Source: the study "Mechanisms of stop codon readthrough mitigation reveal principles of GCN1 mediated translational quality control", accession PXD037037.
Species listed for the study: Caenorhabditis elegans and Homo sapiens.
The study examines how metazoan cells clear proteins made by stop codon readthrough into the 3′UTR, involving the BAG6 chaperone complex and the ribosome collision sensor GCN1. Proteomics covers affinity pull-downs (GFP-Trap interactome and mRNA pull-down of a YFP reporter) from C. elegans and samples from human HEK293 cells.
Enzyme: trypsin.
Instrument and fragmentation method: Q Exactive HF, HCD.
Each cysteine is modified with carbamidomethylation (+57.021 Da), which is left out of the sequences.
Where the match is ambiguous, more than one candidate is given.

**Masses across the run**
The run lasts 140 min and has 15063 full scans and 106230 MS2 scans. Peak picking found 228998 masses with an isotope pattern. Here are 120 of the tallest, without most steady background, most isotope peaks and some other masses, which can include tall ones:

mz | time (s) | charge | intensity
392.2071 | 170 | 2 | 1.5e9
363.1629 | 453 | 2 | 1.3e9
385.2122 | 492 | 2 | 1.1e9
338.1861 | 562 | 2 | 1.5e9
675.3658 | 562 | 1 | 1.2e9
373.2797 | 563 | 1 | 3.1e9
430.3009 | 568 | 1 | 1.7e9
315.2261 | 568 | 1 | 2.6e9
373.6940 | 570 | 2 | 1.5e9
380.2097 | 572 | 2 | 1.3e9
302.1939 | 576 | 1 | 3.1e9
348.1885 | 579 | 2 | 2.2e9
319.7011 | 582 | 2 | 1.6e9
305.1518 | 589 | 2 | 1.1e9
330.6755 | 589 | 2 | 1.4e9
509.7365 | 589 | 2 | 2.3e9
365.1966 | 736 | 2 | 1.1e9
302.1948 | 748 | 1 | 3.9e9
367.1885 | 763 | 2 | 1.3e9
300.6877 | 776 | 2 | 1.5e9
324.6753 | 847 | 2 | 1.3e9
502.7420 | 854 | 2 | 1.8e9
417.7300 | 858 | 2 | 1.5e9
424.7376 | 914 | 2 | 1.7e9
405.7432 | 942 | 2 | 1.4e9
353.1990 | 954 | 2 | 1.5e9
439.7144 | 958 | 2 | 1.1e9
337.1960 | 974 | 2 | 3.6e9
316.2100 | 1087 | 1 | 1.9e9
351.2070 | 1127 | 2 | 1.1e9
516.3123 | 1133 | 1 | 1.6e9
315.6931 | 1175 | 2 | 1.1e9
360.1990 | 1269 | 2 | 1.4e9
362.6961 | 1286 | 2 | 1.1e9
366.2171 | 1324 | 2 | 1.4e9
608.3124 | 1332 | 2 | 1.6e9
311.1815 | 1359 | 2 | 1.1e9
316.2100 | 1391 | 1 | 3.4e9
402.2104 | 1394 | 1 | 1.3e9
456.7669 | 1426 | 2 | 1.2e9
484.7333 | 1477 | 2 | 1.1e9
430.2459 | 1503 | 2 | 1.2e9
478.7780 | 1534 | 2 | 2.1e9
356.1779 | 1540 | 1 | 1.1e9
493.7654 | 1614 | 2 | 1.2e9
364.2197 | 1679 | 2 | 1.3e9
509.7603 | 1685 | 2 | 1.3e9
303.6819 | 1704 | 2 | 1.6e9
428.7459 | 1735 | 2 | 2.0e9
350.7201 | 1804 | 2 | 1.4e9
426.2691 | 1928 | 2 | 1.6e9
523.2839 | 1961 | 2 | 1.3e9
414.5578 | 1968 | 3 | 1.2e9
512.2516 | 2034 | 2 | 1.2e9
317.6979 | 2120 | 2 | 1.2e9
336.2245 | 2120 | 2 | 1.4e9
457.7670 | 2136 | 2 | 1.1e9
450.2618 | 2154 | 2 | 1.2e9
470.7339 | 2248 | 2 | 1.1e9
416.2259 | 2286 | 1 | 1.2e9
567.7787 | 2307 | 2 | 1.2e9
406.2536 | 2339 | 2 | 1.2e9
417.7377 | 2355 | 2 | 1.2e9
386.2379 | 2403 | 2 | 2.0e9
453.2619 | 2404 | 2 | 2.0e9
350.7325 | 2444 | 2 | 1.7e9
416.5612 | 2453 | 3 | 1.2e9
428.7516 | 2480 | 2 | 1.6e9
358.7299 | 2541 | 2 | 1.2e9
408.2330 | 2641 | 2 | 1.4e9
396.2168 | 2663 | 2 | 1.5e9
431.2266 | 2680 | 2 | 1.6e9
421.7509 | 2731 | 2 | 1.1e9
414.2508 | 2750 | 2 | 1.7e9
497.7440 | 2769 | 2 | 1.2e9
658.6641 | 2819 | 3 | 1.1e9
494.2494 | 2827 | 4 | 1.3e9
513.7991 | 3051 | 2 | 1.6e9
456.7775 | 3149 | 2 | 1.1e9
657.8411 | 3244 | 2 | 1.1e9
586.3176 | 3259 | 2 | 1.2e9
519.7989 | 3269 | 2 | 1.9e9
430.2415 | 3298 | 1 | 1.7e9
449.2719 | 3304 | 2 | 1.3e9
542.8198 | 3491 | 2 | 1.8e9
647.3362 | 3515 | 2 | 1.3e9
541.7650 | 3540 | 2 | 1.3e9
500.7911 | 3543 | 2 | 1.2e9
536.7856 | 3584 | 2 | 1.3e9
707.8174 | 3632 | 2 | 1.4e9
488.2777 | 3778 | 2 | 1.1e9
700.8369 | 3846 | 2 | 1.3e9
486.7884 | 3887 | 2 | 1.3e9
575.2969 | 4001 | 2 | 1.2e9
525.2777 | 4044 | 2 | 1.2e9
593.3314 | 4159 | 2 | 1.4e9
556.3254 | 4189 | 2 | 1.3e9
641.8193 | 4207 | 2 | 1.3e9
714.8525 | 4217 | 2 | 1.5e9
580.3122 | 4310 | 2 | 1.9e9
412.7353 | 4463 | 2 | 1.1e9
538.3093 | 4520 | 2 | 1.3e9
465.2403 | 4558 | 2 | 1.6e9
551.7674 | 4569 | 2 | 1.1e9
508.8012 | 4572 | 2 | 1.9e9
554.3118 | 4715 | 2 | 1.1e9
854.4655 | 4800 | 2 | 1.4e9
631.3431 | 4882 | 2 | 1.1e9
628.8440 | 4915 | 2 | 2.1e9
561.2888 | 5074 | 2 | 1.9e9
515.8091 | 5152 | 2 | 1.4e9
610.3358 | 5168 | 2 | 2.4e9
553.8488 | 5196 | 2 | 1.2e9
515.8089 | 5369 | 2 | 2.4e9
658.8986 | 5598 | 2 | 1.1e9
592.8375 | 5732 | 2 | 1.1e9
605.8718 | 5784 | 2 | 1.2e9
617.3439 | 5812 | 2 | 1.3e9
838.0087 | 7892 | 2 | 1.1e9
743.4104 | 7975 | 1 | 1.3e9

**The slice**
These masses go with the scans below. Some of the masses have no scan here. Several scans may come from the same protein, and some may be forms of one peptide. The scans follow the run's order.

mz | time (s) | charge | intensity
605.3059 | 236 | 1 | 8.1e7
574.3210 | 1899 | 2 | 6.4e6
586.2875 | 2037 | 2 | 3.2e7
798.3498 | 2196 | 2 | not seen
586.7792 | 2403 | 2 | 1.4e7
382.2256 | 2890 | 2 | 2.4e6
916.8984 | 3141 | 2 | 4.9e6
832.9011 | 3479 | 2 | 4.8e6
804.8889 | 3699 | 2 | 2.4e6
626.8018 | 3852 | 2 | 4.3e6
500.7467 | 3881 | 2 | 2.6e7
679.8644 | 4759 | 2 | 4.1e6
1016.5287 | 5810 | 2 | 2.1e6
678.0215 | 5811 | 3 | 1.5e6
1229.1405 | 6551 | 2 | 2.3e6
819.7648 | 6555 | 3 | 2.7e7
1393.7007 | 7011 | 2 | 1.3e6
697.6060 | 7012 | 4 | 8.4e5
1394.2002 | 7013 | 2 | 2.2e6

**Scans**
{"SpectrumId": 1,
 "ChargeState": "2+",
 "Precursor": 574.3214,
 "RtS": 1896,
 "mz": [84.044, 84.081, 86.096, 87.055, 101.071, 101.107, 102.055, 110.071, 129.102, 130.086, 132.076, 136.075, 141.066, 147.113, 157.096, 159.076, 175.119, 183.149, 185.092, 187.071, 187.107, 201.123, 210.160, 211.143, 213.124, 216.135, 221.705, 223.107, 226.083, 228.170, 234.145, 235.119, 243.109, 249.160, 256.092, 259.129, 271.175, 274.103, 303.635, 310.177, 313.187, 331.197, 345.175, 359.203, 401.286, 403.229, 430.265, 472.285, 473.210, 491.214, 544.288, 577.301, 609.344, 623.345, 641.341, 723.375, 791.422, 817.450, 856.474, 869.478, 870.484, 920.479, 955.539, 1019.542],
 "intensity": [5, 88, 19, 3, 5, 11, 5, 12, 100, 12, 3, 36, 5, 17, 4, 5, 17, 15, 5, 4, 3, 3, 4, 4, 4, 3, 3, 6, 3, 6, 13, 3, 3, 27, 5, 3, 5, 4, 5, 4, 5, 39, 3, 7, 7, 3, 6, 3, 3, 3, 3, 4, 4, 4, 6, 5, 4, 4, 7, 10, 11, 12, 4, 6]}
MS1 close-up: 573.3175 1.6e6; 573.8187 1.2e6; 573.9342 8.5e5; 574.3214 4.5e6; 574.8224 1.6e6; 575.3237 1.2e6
What it could be:
1. KVETLM[Oxidation]VPSK | 99%
Assignments: 147.113 -> y1, 234.145 -> y2, 331.197 -> y3, 430.265 -> y4, 577.301 -> y5, 920.479 -> y8, 1019.542 -> y9, 228.170 -> b2, 817.450 -> b7, 129.102 -> y1-H2O, 130.086 -> y1-NH3, 216.135 -> y2-H2O, 313.187 -> y3-H2O, 856.474 -> y8-CH4SO, 955.539 -> y9-CH4SO, 210.160 -> b2-H2O, 211.143 -> b2-NH3, 101.107 -> a1, 491.214 -> int ETLM[Oxidation], 84.044 -> imm E-H2O, 84.081 -> imm K-NH3, 86.096 -> imm L/I, 102.055 -> imm E

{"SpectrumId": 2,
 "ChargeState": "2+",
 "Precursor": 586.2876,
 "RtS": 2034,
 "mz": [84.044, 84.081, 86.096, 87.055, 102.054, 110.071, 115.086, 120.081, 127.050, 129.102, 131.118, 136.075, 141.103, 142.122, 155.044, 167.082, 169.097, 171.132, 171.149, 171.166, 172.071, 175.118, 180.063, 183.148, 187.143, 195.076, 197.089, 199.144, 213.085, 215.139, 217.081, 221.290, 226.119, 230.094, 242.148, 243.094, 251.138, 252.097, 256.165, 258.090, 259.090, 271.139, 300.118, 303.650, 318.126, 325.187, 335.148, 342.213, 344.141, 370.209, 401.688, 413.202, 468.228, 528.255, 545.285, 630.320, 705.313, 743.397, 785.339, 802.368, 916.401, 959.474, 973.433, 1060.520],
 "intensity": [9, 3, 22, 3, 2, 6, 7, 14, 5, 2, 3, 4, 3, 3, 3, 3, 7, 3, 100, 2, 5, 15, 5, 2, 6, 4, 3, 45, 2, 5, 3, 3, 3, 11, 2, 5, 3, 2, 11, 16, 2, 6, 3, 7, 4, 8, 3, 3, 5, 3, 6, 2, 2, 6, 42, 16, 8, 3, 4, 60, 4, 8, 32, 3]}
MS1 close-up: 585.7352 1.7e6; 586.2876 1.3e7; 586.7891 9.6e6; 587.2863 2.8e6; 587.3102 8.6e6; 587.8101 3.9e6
What it could be:
1. VVGNPCPICR | 99%
Assignments: 175.118 -> y1, 335.148 -> y2, 545.285 -> y4, 705.313 -> y5, 802.368 -> y6, 401.688 -> y6 2+, 973.433 -> y8, 199.144 -> b2, 256.165 -> b3, 370.209 -> b4, 318.126 -> y2-NH3, 528.255 -> y4-NH3, 785.339 -> y6-NH3, 171.149 -> a2, 342.213 -> a4, 172.071 -> int GN, 230.094 -> int PC-CO, 258.090 -> int PC, 271.139 -> int VGN, 468.228 -> int PCPI, 86.096 -> imm L/I, 87.055 -> imm N

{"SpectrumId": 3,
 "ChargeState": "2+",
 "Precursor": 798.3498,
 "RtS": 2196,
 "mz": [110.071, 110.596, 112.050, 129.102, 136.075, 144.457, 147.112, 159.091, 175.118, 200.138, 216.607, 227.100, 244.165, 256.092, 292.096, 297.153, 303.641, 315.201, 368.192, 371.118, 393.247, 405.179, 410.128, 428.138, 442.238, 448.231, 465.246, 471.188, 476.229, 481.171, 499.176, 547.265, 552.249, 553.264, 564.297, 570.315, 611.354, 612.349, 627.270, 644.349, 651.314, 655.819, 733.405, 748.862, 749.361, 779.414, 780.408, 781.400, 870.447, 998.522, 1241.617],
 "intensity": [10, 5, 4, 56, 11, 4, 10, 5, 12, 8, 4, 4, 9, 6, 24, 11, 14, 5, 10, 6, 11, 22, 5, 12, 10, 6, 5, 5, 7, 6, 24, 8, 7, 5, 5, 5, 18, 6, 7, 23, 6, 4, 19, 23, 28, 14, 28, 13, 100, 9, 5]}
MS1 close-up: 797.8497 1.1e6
What it could be: no peptide assigned

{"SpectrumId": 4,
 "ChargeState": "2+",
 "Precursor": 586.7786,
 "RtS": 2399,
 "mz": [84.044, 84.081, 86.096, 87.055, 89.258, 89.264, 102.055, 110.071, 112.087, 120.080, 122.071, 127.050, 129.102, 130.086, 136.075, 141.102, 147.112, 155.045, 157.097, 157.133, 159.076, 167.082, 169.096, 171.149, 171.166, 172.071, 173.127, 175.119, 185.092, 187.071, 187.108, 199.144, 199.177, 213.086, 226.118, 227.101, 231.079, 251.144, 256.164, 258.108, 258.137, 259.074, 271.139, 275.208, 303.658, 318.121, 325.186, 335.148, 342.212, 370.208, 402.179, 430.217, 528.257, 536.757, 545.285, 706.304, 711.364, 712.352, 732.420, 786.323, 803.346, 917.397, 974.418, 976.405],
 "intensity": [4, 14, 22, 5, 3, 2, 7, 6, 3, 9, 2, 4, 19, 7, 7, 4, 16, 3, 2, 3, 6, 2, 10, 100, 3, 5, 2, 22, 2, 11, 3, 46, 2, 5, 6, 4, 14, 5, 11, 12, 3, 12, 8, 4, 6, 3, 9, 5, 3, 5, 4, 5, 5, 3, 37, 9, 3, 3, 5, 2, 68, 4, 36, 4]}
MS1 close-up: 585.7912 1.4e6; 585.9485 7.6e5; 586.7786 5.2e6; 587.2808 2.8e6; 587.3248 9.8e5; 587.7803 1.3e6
What it could be: no confident match

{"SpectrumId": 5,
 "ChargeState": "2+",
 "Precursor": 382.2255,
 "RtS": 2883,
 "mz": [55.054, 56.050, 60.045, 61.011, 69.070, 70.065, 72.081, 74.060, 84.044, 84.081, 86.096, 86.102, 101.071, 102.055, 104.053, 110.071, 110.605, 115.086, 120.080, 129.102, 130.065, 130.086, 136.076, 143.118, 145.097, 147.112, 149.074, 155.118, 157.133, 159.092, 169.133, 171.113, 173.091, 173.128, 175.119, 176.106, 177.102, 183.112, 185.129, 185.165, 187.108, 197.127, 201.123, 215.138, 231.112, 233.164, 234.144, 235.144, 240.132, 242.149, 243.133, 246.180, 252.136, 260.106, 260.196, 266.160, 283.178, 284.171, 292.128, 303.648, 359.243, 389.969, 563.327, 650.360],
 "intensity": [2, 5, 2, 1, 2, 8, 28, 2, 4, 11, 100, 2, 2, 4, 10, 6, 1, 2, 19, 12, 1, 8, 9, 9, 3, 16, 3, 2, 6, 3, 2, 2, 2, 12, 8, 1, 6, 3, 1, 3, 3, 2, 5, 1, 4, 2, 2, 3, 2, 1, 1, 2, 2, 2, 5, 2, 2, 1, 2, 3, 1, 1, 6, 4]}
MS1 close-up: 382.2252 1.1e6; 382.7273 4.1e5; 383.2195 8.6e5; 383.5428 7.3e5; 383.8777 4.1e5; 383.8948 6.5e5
What it could be:
1. IGAYIAR | 50%
Assignments: 175.119 -> y1, 359.243 -> y3, 650.360 -> y6, 171.113 -> b2, 242.149 -> b3, 143.118 -> a2, 292.128 -> int GAY, 86.096 -> imm L/I, 136.076 -> imm Y

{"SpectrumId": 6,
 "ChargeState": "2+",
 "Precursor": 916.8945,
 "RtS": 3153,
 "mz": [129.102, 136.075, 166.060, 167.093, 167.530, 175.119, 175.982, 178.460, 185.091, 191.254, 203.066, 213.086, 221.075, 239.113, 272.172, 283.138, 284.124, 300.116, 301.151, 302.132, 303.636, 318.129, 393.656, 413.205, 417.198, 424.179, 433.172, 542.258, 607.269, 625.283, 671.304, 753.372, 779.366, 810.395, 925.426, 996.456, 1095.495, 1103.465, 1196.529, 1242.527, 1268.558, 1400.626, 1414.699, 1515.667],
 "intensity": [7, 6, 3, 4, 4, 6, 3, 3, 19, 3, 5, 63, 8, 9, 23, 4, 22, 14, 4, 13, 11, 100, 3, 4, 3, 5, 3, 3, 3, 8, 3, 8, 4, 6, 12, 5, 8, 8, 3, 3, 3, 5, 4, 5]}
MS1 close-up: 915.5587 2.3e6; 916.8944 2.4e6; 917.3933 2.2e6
What it could be:
1. DSVMSAN[Deamidated]GKPDPDTVPDS | 85%
Assignments: 221.075 -> y2, 318.129 -> y3, 417.198 -> y4, 1242.527 -> y12, 1400.626 -> y14, 203.066 -> b2, 302.132 -> b3, 433.172 -> b4, 1103.465 -> b11, 1515.667 -> b15, 300.116 -> y3-H2O, 284.124 -> b3-H2O, 185.091 -> int PD-CO, 213.086 -> int PD, 301.151 -> int N[Deamidated]GK, 413.205 -> int PDTV, 625.283 -> int PDPDTV

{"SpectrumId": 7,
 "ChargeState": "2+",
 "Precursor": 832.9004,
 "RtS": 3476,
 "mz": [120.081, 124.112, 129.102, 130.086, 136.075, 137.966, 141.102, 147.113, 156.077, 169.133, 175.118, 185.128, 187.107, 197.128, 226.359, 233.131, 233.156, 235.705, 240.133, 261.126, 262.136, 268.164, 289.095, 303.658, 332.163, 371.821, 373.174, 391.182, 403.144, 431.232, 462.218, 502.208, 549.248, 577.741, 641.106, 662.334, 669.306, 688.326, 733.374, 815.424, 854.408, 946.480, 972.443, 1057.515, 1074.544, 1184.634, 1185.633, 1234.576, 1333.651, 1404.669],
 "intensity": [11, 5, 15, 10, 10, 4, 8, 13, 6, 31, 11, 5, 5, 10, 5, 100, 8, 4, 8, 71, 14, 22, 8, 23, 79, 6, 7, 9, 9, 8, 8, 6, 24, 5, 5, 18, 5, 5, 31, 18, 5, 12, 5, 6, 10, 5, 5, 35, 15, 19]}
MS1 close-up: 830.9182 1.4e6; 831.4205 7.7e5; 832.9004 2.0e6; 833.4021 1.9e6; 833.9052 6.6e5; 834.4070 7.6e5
What it could be:
1. M[Oxidation]IAVCQNVALSAEDK | 99%
Assignments: 147.113 -> y1, 262.136 -> y2, 391.182 -> y3, 462.218 -> y4, 549.248 -> y5, 662.334 -> y6, 733.374 -> y7, 946.480 -> y9, 1074.544 -> y10, 1234.576 -> y11, 1333.651 -> y12, 1404.669 -> y13, 261.126 -> b2, 332.163 -> b3, 431.232 -> b4, 129.102 -> y1-H2O, 130.086 -> y1-NH3, 373.174 -> y3-H2O, 815.424 -> y8-NH3, 1057.515 -> y10-NH3, 197.128 -> b2-CH4SO, 268.164 -> b3-CH4SO, 233.131 -> a2, 185.128 -> int IA, 289.095 -> int CQ, 403.144 -> int SAED, 502.208 -> int VCQN

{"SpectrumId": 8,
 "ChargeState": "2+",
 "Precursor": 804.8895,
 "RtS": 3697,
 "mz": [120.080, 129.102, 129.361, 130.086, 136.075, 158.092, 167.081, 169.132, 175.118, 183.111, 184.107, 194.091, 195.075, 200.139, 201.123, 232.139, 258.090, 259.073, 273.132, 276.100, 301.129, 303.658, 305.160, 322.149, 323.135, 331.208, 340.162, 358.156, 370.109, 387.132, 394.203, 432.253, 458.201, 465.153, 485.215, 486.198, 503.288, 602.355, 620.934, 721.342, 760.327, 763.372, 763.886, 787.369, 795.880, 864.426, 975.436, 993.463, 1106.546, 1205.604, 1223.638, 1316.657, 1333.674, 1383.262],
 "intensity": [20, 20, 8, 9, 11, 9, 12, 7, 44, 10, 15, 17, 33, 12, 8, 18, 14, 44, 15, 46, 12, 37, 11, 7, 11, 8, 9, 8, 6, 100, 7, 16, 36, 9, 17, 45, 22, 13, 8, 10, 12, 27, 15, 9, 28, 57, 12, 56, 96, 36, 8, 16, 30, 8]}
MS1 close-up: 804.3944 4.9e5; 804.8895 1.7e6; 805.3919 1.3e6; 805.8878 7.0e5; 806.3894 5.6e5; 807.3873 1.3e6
What it could be: no confident match

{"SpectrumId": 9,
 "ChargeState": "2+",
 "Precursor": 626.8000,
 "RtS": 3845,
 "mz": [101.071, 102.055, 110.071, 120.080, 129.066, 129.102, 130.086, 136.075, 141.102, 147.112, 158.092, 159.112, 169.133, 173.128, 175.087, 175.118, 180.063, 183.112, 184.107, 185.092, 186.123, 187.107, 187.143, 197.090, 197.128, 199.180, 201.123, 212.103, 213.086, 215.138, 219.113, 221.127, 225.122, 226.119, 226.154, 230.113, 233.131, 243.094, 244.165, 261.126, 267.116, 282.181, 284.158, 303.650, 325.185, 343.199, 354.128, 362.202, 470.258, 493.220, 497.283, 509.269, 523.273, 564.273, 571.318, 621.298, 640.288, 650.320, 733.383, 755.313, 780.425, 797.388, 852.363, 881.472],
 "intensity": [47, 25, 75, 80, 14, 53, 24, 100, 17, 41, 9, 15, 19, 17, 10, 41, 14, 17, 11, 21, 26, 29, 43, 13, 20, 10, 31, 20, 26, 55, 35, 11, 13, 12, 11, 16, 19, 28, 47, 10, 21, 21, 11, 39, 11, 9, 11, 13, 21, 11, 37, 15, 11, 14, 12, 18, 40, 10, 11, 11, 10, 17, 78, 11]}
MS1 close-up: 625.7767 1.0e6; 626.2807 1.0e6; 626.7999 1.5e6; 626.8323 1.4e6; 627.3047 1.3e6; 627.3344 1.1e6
What it could be:
1. VSLTPDFSACR | 99%
Assignments: 175.118 -> y1, 493.220 -> y4, 640.288 -> y5, 755.313 -> y6, 852.363 -> y7, 187.107 -> b2, 158.092 -> y1-NH3, 282.181 -> b3-H2O, 159.112 -> a2, 120.080 -> imm F
Probably co-isolated: ELQTASIFGSAK (2+, m/z 626.33): 147.112 -> y1, 362.202 -> y4, 509.269 -> y5, 780.425 -> y8, 881.472 -> y9

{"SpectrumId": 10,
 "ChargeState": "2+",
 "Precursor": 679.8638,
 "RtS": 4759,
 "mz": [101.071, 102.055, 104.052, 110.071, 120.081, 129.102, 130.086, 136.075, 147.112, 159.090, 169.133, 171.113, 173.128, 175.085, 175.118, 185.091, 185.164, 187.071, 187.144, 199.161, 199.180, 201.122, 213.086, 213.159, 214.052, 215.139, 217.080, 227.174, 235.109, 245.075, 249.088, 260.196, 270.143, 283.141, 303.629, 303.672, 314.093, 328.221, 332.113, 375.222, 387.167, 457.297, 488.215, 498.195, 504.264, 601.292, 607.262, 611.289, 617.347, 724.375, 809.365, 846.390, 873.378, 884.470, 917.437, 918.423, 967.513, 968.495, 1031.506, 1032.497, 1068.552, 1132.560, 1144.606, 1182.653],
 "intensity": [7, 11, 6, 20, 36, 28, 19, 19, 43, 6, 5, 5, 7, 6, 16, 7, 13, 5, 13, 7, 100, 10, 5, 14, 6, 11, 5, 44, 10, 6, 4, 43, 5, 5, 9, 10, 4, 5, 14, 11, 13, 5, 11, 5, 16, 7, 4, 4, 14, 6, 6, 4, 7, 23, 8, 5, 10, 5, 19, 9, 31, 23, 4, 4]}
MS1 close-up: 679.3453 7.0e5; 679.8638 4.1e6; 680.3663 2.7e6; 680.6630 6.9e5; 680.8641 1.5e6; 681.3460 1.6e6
What it could be:
1. ILTM[Oxidation]D[Dehydrated]GLIEDIK | 85%
Assignments: 147.112 -> y1, 260.196 -> y2, 375.222 -> y3, 504.264 -> y4, 617.347 -> y5, 884.470 -> y8, 1031.506 -> y9, 1132.560 -> y10, 227.174 -> b2, 328.221 -> b3, 129.102 -> y1-H2O, 130.086 -> y1-NH3, 1068.552 -> y10-CH4SO, 611.289 -> b6-H2O, 199.180 -> a2, 171.113 -> int GL, 187.144 -> int LT-CO, 215.139 -> int LT, 217.080 -> int ED-CO, 245.075 -> int ED, 249.088 -> int TM[Oxidation], 102.055 -> imm E, 104.052 -> imm M

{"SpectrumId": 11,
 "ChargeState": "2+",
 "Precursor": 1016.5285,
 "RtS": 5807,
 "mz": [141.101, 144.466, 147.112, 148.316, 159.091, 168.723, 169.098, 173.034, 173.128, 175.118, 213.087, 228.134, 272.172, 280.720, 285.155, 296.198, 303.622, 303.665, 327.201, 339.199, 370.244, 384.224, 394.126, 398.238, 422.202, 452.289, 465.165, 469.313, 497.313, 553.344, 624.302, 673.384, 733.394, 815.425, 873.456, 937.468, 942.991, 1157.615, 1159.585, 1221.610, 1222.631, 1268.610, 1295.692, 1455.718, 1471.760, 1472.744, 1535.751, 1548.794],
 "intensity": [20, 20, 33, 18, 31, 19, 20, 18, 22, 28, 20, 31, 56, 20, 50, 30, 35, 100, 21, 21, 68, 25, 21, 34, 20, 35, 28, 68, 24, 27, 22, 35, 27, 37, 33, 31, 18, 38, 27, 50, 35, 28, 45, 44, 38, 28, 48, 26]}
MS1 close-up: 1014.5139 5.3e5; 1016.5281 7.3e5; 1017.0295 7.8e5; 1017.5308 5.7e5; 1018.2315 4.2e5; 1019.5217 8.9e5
What it could be:
1. GLGGLVWQGQVAELTTQM[Oxidation]K | 99%
Assignments: 147.112 -> y1, 422.202 -> y3, 624.302 -> y5, 937.468 -> y8, 1221.610 -> y11, 1535.751 -> y13, 228.134 -> b3, 285.155 -> b4, 398.238 -> b5, 497.313 -> b6, 1295.692 -> b13, 673.384 -> y6-CH4SO, 1157.615 -> y11-CH4SO, 1471.760 -> y13-CH4SO, 370.244 -> a5, 469.313 -> a6, 327.201 -> int GGLV, 159.091 -> imm W

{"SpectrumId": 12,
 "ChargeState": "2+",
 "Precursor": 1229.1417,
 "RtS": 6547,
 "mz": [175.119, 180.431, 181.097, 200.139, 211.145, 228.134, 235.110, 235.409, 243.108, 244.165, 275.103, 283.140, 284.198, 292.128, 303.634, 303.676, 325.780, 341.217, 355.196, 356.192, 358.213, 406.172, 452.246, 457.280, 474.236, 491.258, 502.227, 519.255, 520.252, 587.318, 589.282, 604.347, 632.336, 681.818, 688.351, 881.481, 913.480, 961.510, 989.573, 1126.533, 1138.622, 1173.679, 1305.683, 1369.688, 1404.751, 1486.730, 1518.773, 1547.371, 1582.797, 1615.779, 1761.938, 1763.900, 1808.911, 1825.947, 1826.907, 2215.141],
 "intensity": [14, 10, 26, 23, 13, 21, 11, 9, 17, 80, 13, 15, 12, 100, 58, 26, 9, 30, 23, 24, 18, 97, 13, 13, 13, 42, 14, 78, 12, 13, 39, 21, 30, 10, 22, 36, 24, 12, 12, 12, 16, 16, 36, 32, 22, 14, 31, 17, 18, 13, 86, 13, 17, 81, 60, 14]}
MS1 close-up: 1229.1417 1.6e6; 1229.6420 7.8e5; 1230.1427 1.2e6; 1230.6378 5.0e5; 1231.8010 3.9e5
What it could be:
1. YQNLLPLFVGHNM[Oxidation]LLVSEEPK | 90%
Assignments: 244.165 -> y2, 589.282 -> y5, 688.351 -> y6, 1369.688 -> y12, 1825.947 -> y16, 913.480 -> y16 2+, 292.128 -> b2, 406.172 -> b3, 519.255 -> b4, 632.336 -> b5, 355.196 -> y3-H2O, 1305.683 -> y12-CH4SO, 1404.751 -> y13-CH4SO, 1808.911 -> y16-NH3, 881.481 -> y16-CH4SO 2+, 961.510 -> y17-NH3 2+, 275.103 -> b2-NH3, 502.227 -> b4-NH3, 491.258 -> a4, 604.347 -> a5, 200.139 -> int NL-CO, 211.145 -> int LP, 228.134 -> int NL, 243.108 -> int QN, 341.217 -> int NLL, 356.192 -> int QNL, 358.213 -> int PLF, 457.280 -> int PLFV

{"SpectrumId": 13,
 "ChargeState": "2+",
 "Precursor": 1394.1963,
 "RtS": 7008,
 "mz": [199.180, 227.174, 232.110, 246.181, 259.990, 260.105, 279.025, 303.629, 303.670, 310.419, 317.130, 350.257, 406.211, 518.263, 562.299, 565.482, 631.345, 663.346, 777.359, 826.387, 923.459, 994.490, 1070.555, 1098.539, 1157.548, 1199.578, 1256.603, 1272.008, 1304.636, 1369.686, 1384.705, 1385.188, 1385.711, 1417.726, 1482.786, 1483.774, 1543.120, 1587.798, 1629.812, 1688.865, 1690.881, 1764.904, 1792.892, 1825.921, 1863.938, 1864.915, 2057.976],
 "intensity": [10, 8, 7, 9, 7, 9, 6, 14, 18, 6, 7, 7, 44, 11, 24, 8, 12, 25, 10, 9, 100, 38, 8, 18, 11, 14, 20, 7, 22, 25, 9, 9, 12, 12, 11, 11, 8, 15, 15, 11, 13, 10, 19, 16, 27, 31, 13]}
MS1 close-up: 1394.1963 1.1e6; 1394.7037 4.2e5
What it could be:
1. LLEQFVCAHTGIIFYAPYTGVCVK via the M+1 peak | 99%
Assignments: 246.181 -> y2, 406.211 -> y3, 562.299 -> y5, 663.346 -> y6, 923.459 -> y8, 994.490 -> y9, 1157.548 -> y10, 1304.636 -> y11, 1417.726 -> y12, 1587.798 -> y14, 1688.865 -> y15, 1825.921 -> y16, 227.174 -> b2, 631.345 -> b5, 1098.539 -> b9, 1199.578 -> b10, 1256.603 -> b11, 1369.686 -> b12, 1482.786 -> b13, 1629.812 -> b14, 1792.892 -> b15, 1863.938 -> b16, 199.180 -> a2, 1764.904 -> a15, 1384.705 -> precursor-H2O 2+, 1385.188 -> precursor-NH3 2+, 232.110 -> int VC-CO, 260.105 -> int VC

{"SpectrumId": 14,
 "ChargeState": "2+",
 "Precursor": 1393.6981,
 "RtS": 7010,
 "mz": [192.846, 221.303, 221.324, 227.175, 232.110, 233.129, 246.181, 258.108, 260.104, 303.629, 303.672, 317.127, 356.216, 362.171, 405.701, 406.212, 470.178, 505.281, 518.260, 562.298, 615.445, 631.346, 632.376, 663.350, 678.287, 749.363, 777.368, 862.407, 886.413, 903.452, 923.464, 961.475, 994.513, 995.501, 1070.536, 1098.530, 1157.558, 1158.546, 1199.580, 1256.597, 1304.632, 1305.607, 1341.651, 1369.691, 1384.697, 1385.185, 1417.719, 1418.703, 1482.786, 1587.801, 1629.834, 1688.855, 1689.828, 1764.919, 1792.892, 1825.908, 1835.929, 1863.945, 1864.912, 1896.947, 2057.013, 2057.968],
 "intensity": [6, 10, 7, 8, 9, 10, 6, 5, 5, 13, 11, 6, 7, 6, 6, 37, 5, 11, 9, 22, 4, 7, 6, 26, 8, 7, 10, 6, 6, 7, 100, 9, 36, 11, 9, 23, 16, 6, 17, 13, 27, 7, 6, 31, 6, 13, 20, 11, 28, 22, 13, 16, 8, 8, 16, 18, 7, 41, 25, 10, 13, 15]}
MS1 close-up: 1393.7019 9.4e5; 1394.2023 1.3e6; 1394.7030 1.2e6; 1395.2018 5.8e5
What it could be:
1. LLEQFVCAHTGIIFYAPYTGVCVK | 99%
Assignments: 246.181 -> y2, 406.212 -> y3, 505.281 -> y4, 562.298 -> y5, 663.350 -> y6, 923.464 -> y8, 994.513 -> y9, 1157.558 -> y10, 1304.632 -> y11, 1417.719 -> y12, 1587.801 -> y14, 1688.855 -> y15, 1825.908 -> y16, 1896.947 -> y17, 2057.013 -> y18, 227.175 -> b2, 356.216 -> b3, 631.346 -> b5, 961.475 -> b8, 1098.530 -> b9, 1199.580 -> b10, 1256.597 -> b11, 1369.691 -> b12, 1482.786 -> b13, 1629.834 -> b14, 1792.892 -> b15, 1863.945 -> b16, 1070.536 -> a9, 1764.919 -> a15, 1384.697 -> precursor-H2O 2+, 1385.185 -> precursor-NH3 2+, 232.110 -> int VC-CO, 258.108 -> int EQ, 260.104 -> int VC, 317.127 -> int GVC, 362.171 -> int PYT, 470.178 -> int CAHT, 518.260 -> int LEQF, 678.287 -> int PYTGVC

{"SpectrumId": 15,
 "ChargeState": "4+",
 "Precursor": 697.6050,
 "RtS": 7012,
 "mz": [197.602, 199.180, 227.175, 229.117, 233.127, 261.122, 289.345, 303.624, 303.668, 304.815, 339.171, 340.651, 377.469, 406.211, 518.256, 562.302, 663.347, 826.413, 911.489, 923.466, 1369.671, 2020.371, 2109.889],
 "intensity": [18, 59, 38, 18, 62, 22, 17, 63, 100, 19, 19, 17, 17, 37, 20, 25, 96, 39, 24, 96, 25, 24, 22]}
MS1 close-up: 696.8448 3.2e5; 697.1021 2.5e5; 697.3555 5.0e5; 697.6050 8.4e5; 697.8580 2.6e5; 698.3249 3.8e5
What it could be:
1. LLEQFVCAHTGIIFYAPYTGVCVK via the M+1 peak | 90%
Assignments: 406.211 -> y3, 562.302 -> y5, 663.347 -> y6, 826.413 -> y7, 923.466 -> y8, 227.175 -> b2, 1369.671 -> b12, 199.180 -> a2, 233.127 -> int PY-CO, 261.122 -> int PY, 518.256 -> int LEQF

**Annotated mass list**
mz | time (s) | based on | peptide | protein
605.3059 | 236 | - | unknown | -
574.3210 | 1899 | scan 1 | KVETLM[Oxidation]VPSK | KTN1
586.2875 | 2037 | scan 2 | VVGNPCPICR | MRPS18B
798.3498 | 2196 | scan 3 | unknown | -
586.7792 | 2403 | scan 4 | unknown | -
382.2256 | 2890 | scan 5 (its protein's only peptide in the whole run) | IGAYIAR (uncertain) | gsto-3, if the peptide is right (rests on one peptide)
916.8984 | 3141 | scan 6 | DSVMSAN[Deamidated]GKPDPDTVPDS | MRPL10
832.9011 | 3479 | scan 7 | M[Oxidation]IAVCQNVALSAEDK | MRPL10
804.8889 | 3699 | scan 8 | unknown | -
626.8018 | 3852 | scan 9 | VSLTPDFSACR | RBFA
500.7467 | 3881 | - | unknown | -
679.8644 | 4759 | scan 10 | ILTM[Oxidation]D[Dehydrated]GLIEDIK | MRPS21
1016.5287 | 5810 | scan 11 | GLGGLVWQGQVAELTTQM[Oxidation]K | RBFA
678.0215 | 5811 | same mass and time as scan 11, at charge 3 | GLGGLVWQGQVAELTTQM[Oxidation]K | RBFA
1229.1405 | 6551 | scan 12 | YQNLLPLFVGHNM[Oxidation]LLVSEEPK | MRPL10
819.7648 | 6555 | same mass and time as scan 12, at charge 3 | YQNLLPLFVGHNM[Oxidation]LLVSEEPK | MRPL10
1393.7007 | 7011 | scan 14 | LLEQFVCAHTGIIFYAPYTGVCVK | MRPS18B
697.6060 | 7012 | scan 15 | LLEQFVCAHTGIIFYAPYTGVCVK via the M+1 peak | MRPS18B
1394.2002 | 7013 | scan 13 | LLEQFVCAHTGIIFYAPYTGVCVK via the M+1 peak | MRPS18B

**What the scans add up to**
- Scans 2, 13, 14 and 15: 2 peptides of Small ribosomal subunit protein mS40 (MRPS18B, Q9Y676, Homo sapiens). These scans cover residues 100-109 and 122-145 of its 258 residues.
- Scans 6, 7 and 12: 3 peptides of Large ribosomal subunit protein uL10m (MRPL10, Q7Z7H8, Homo sapiens). These scans cover residues 95-109, 140-160 and 244-261 of its 261 residues.
- Scans 9 and 11: 2 peptides of Putative ribosome-binding factor A, mitochondrial (RBFA, Q8N0V3, Homo sapiens). These scans cover residues 127-137 and 258-276 of its 343 residues.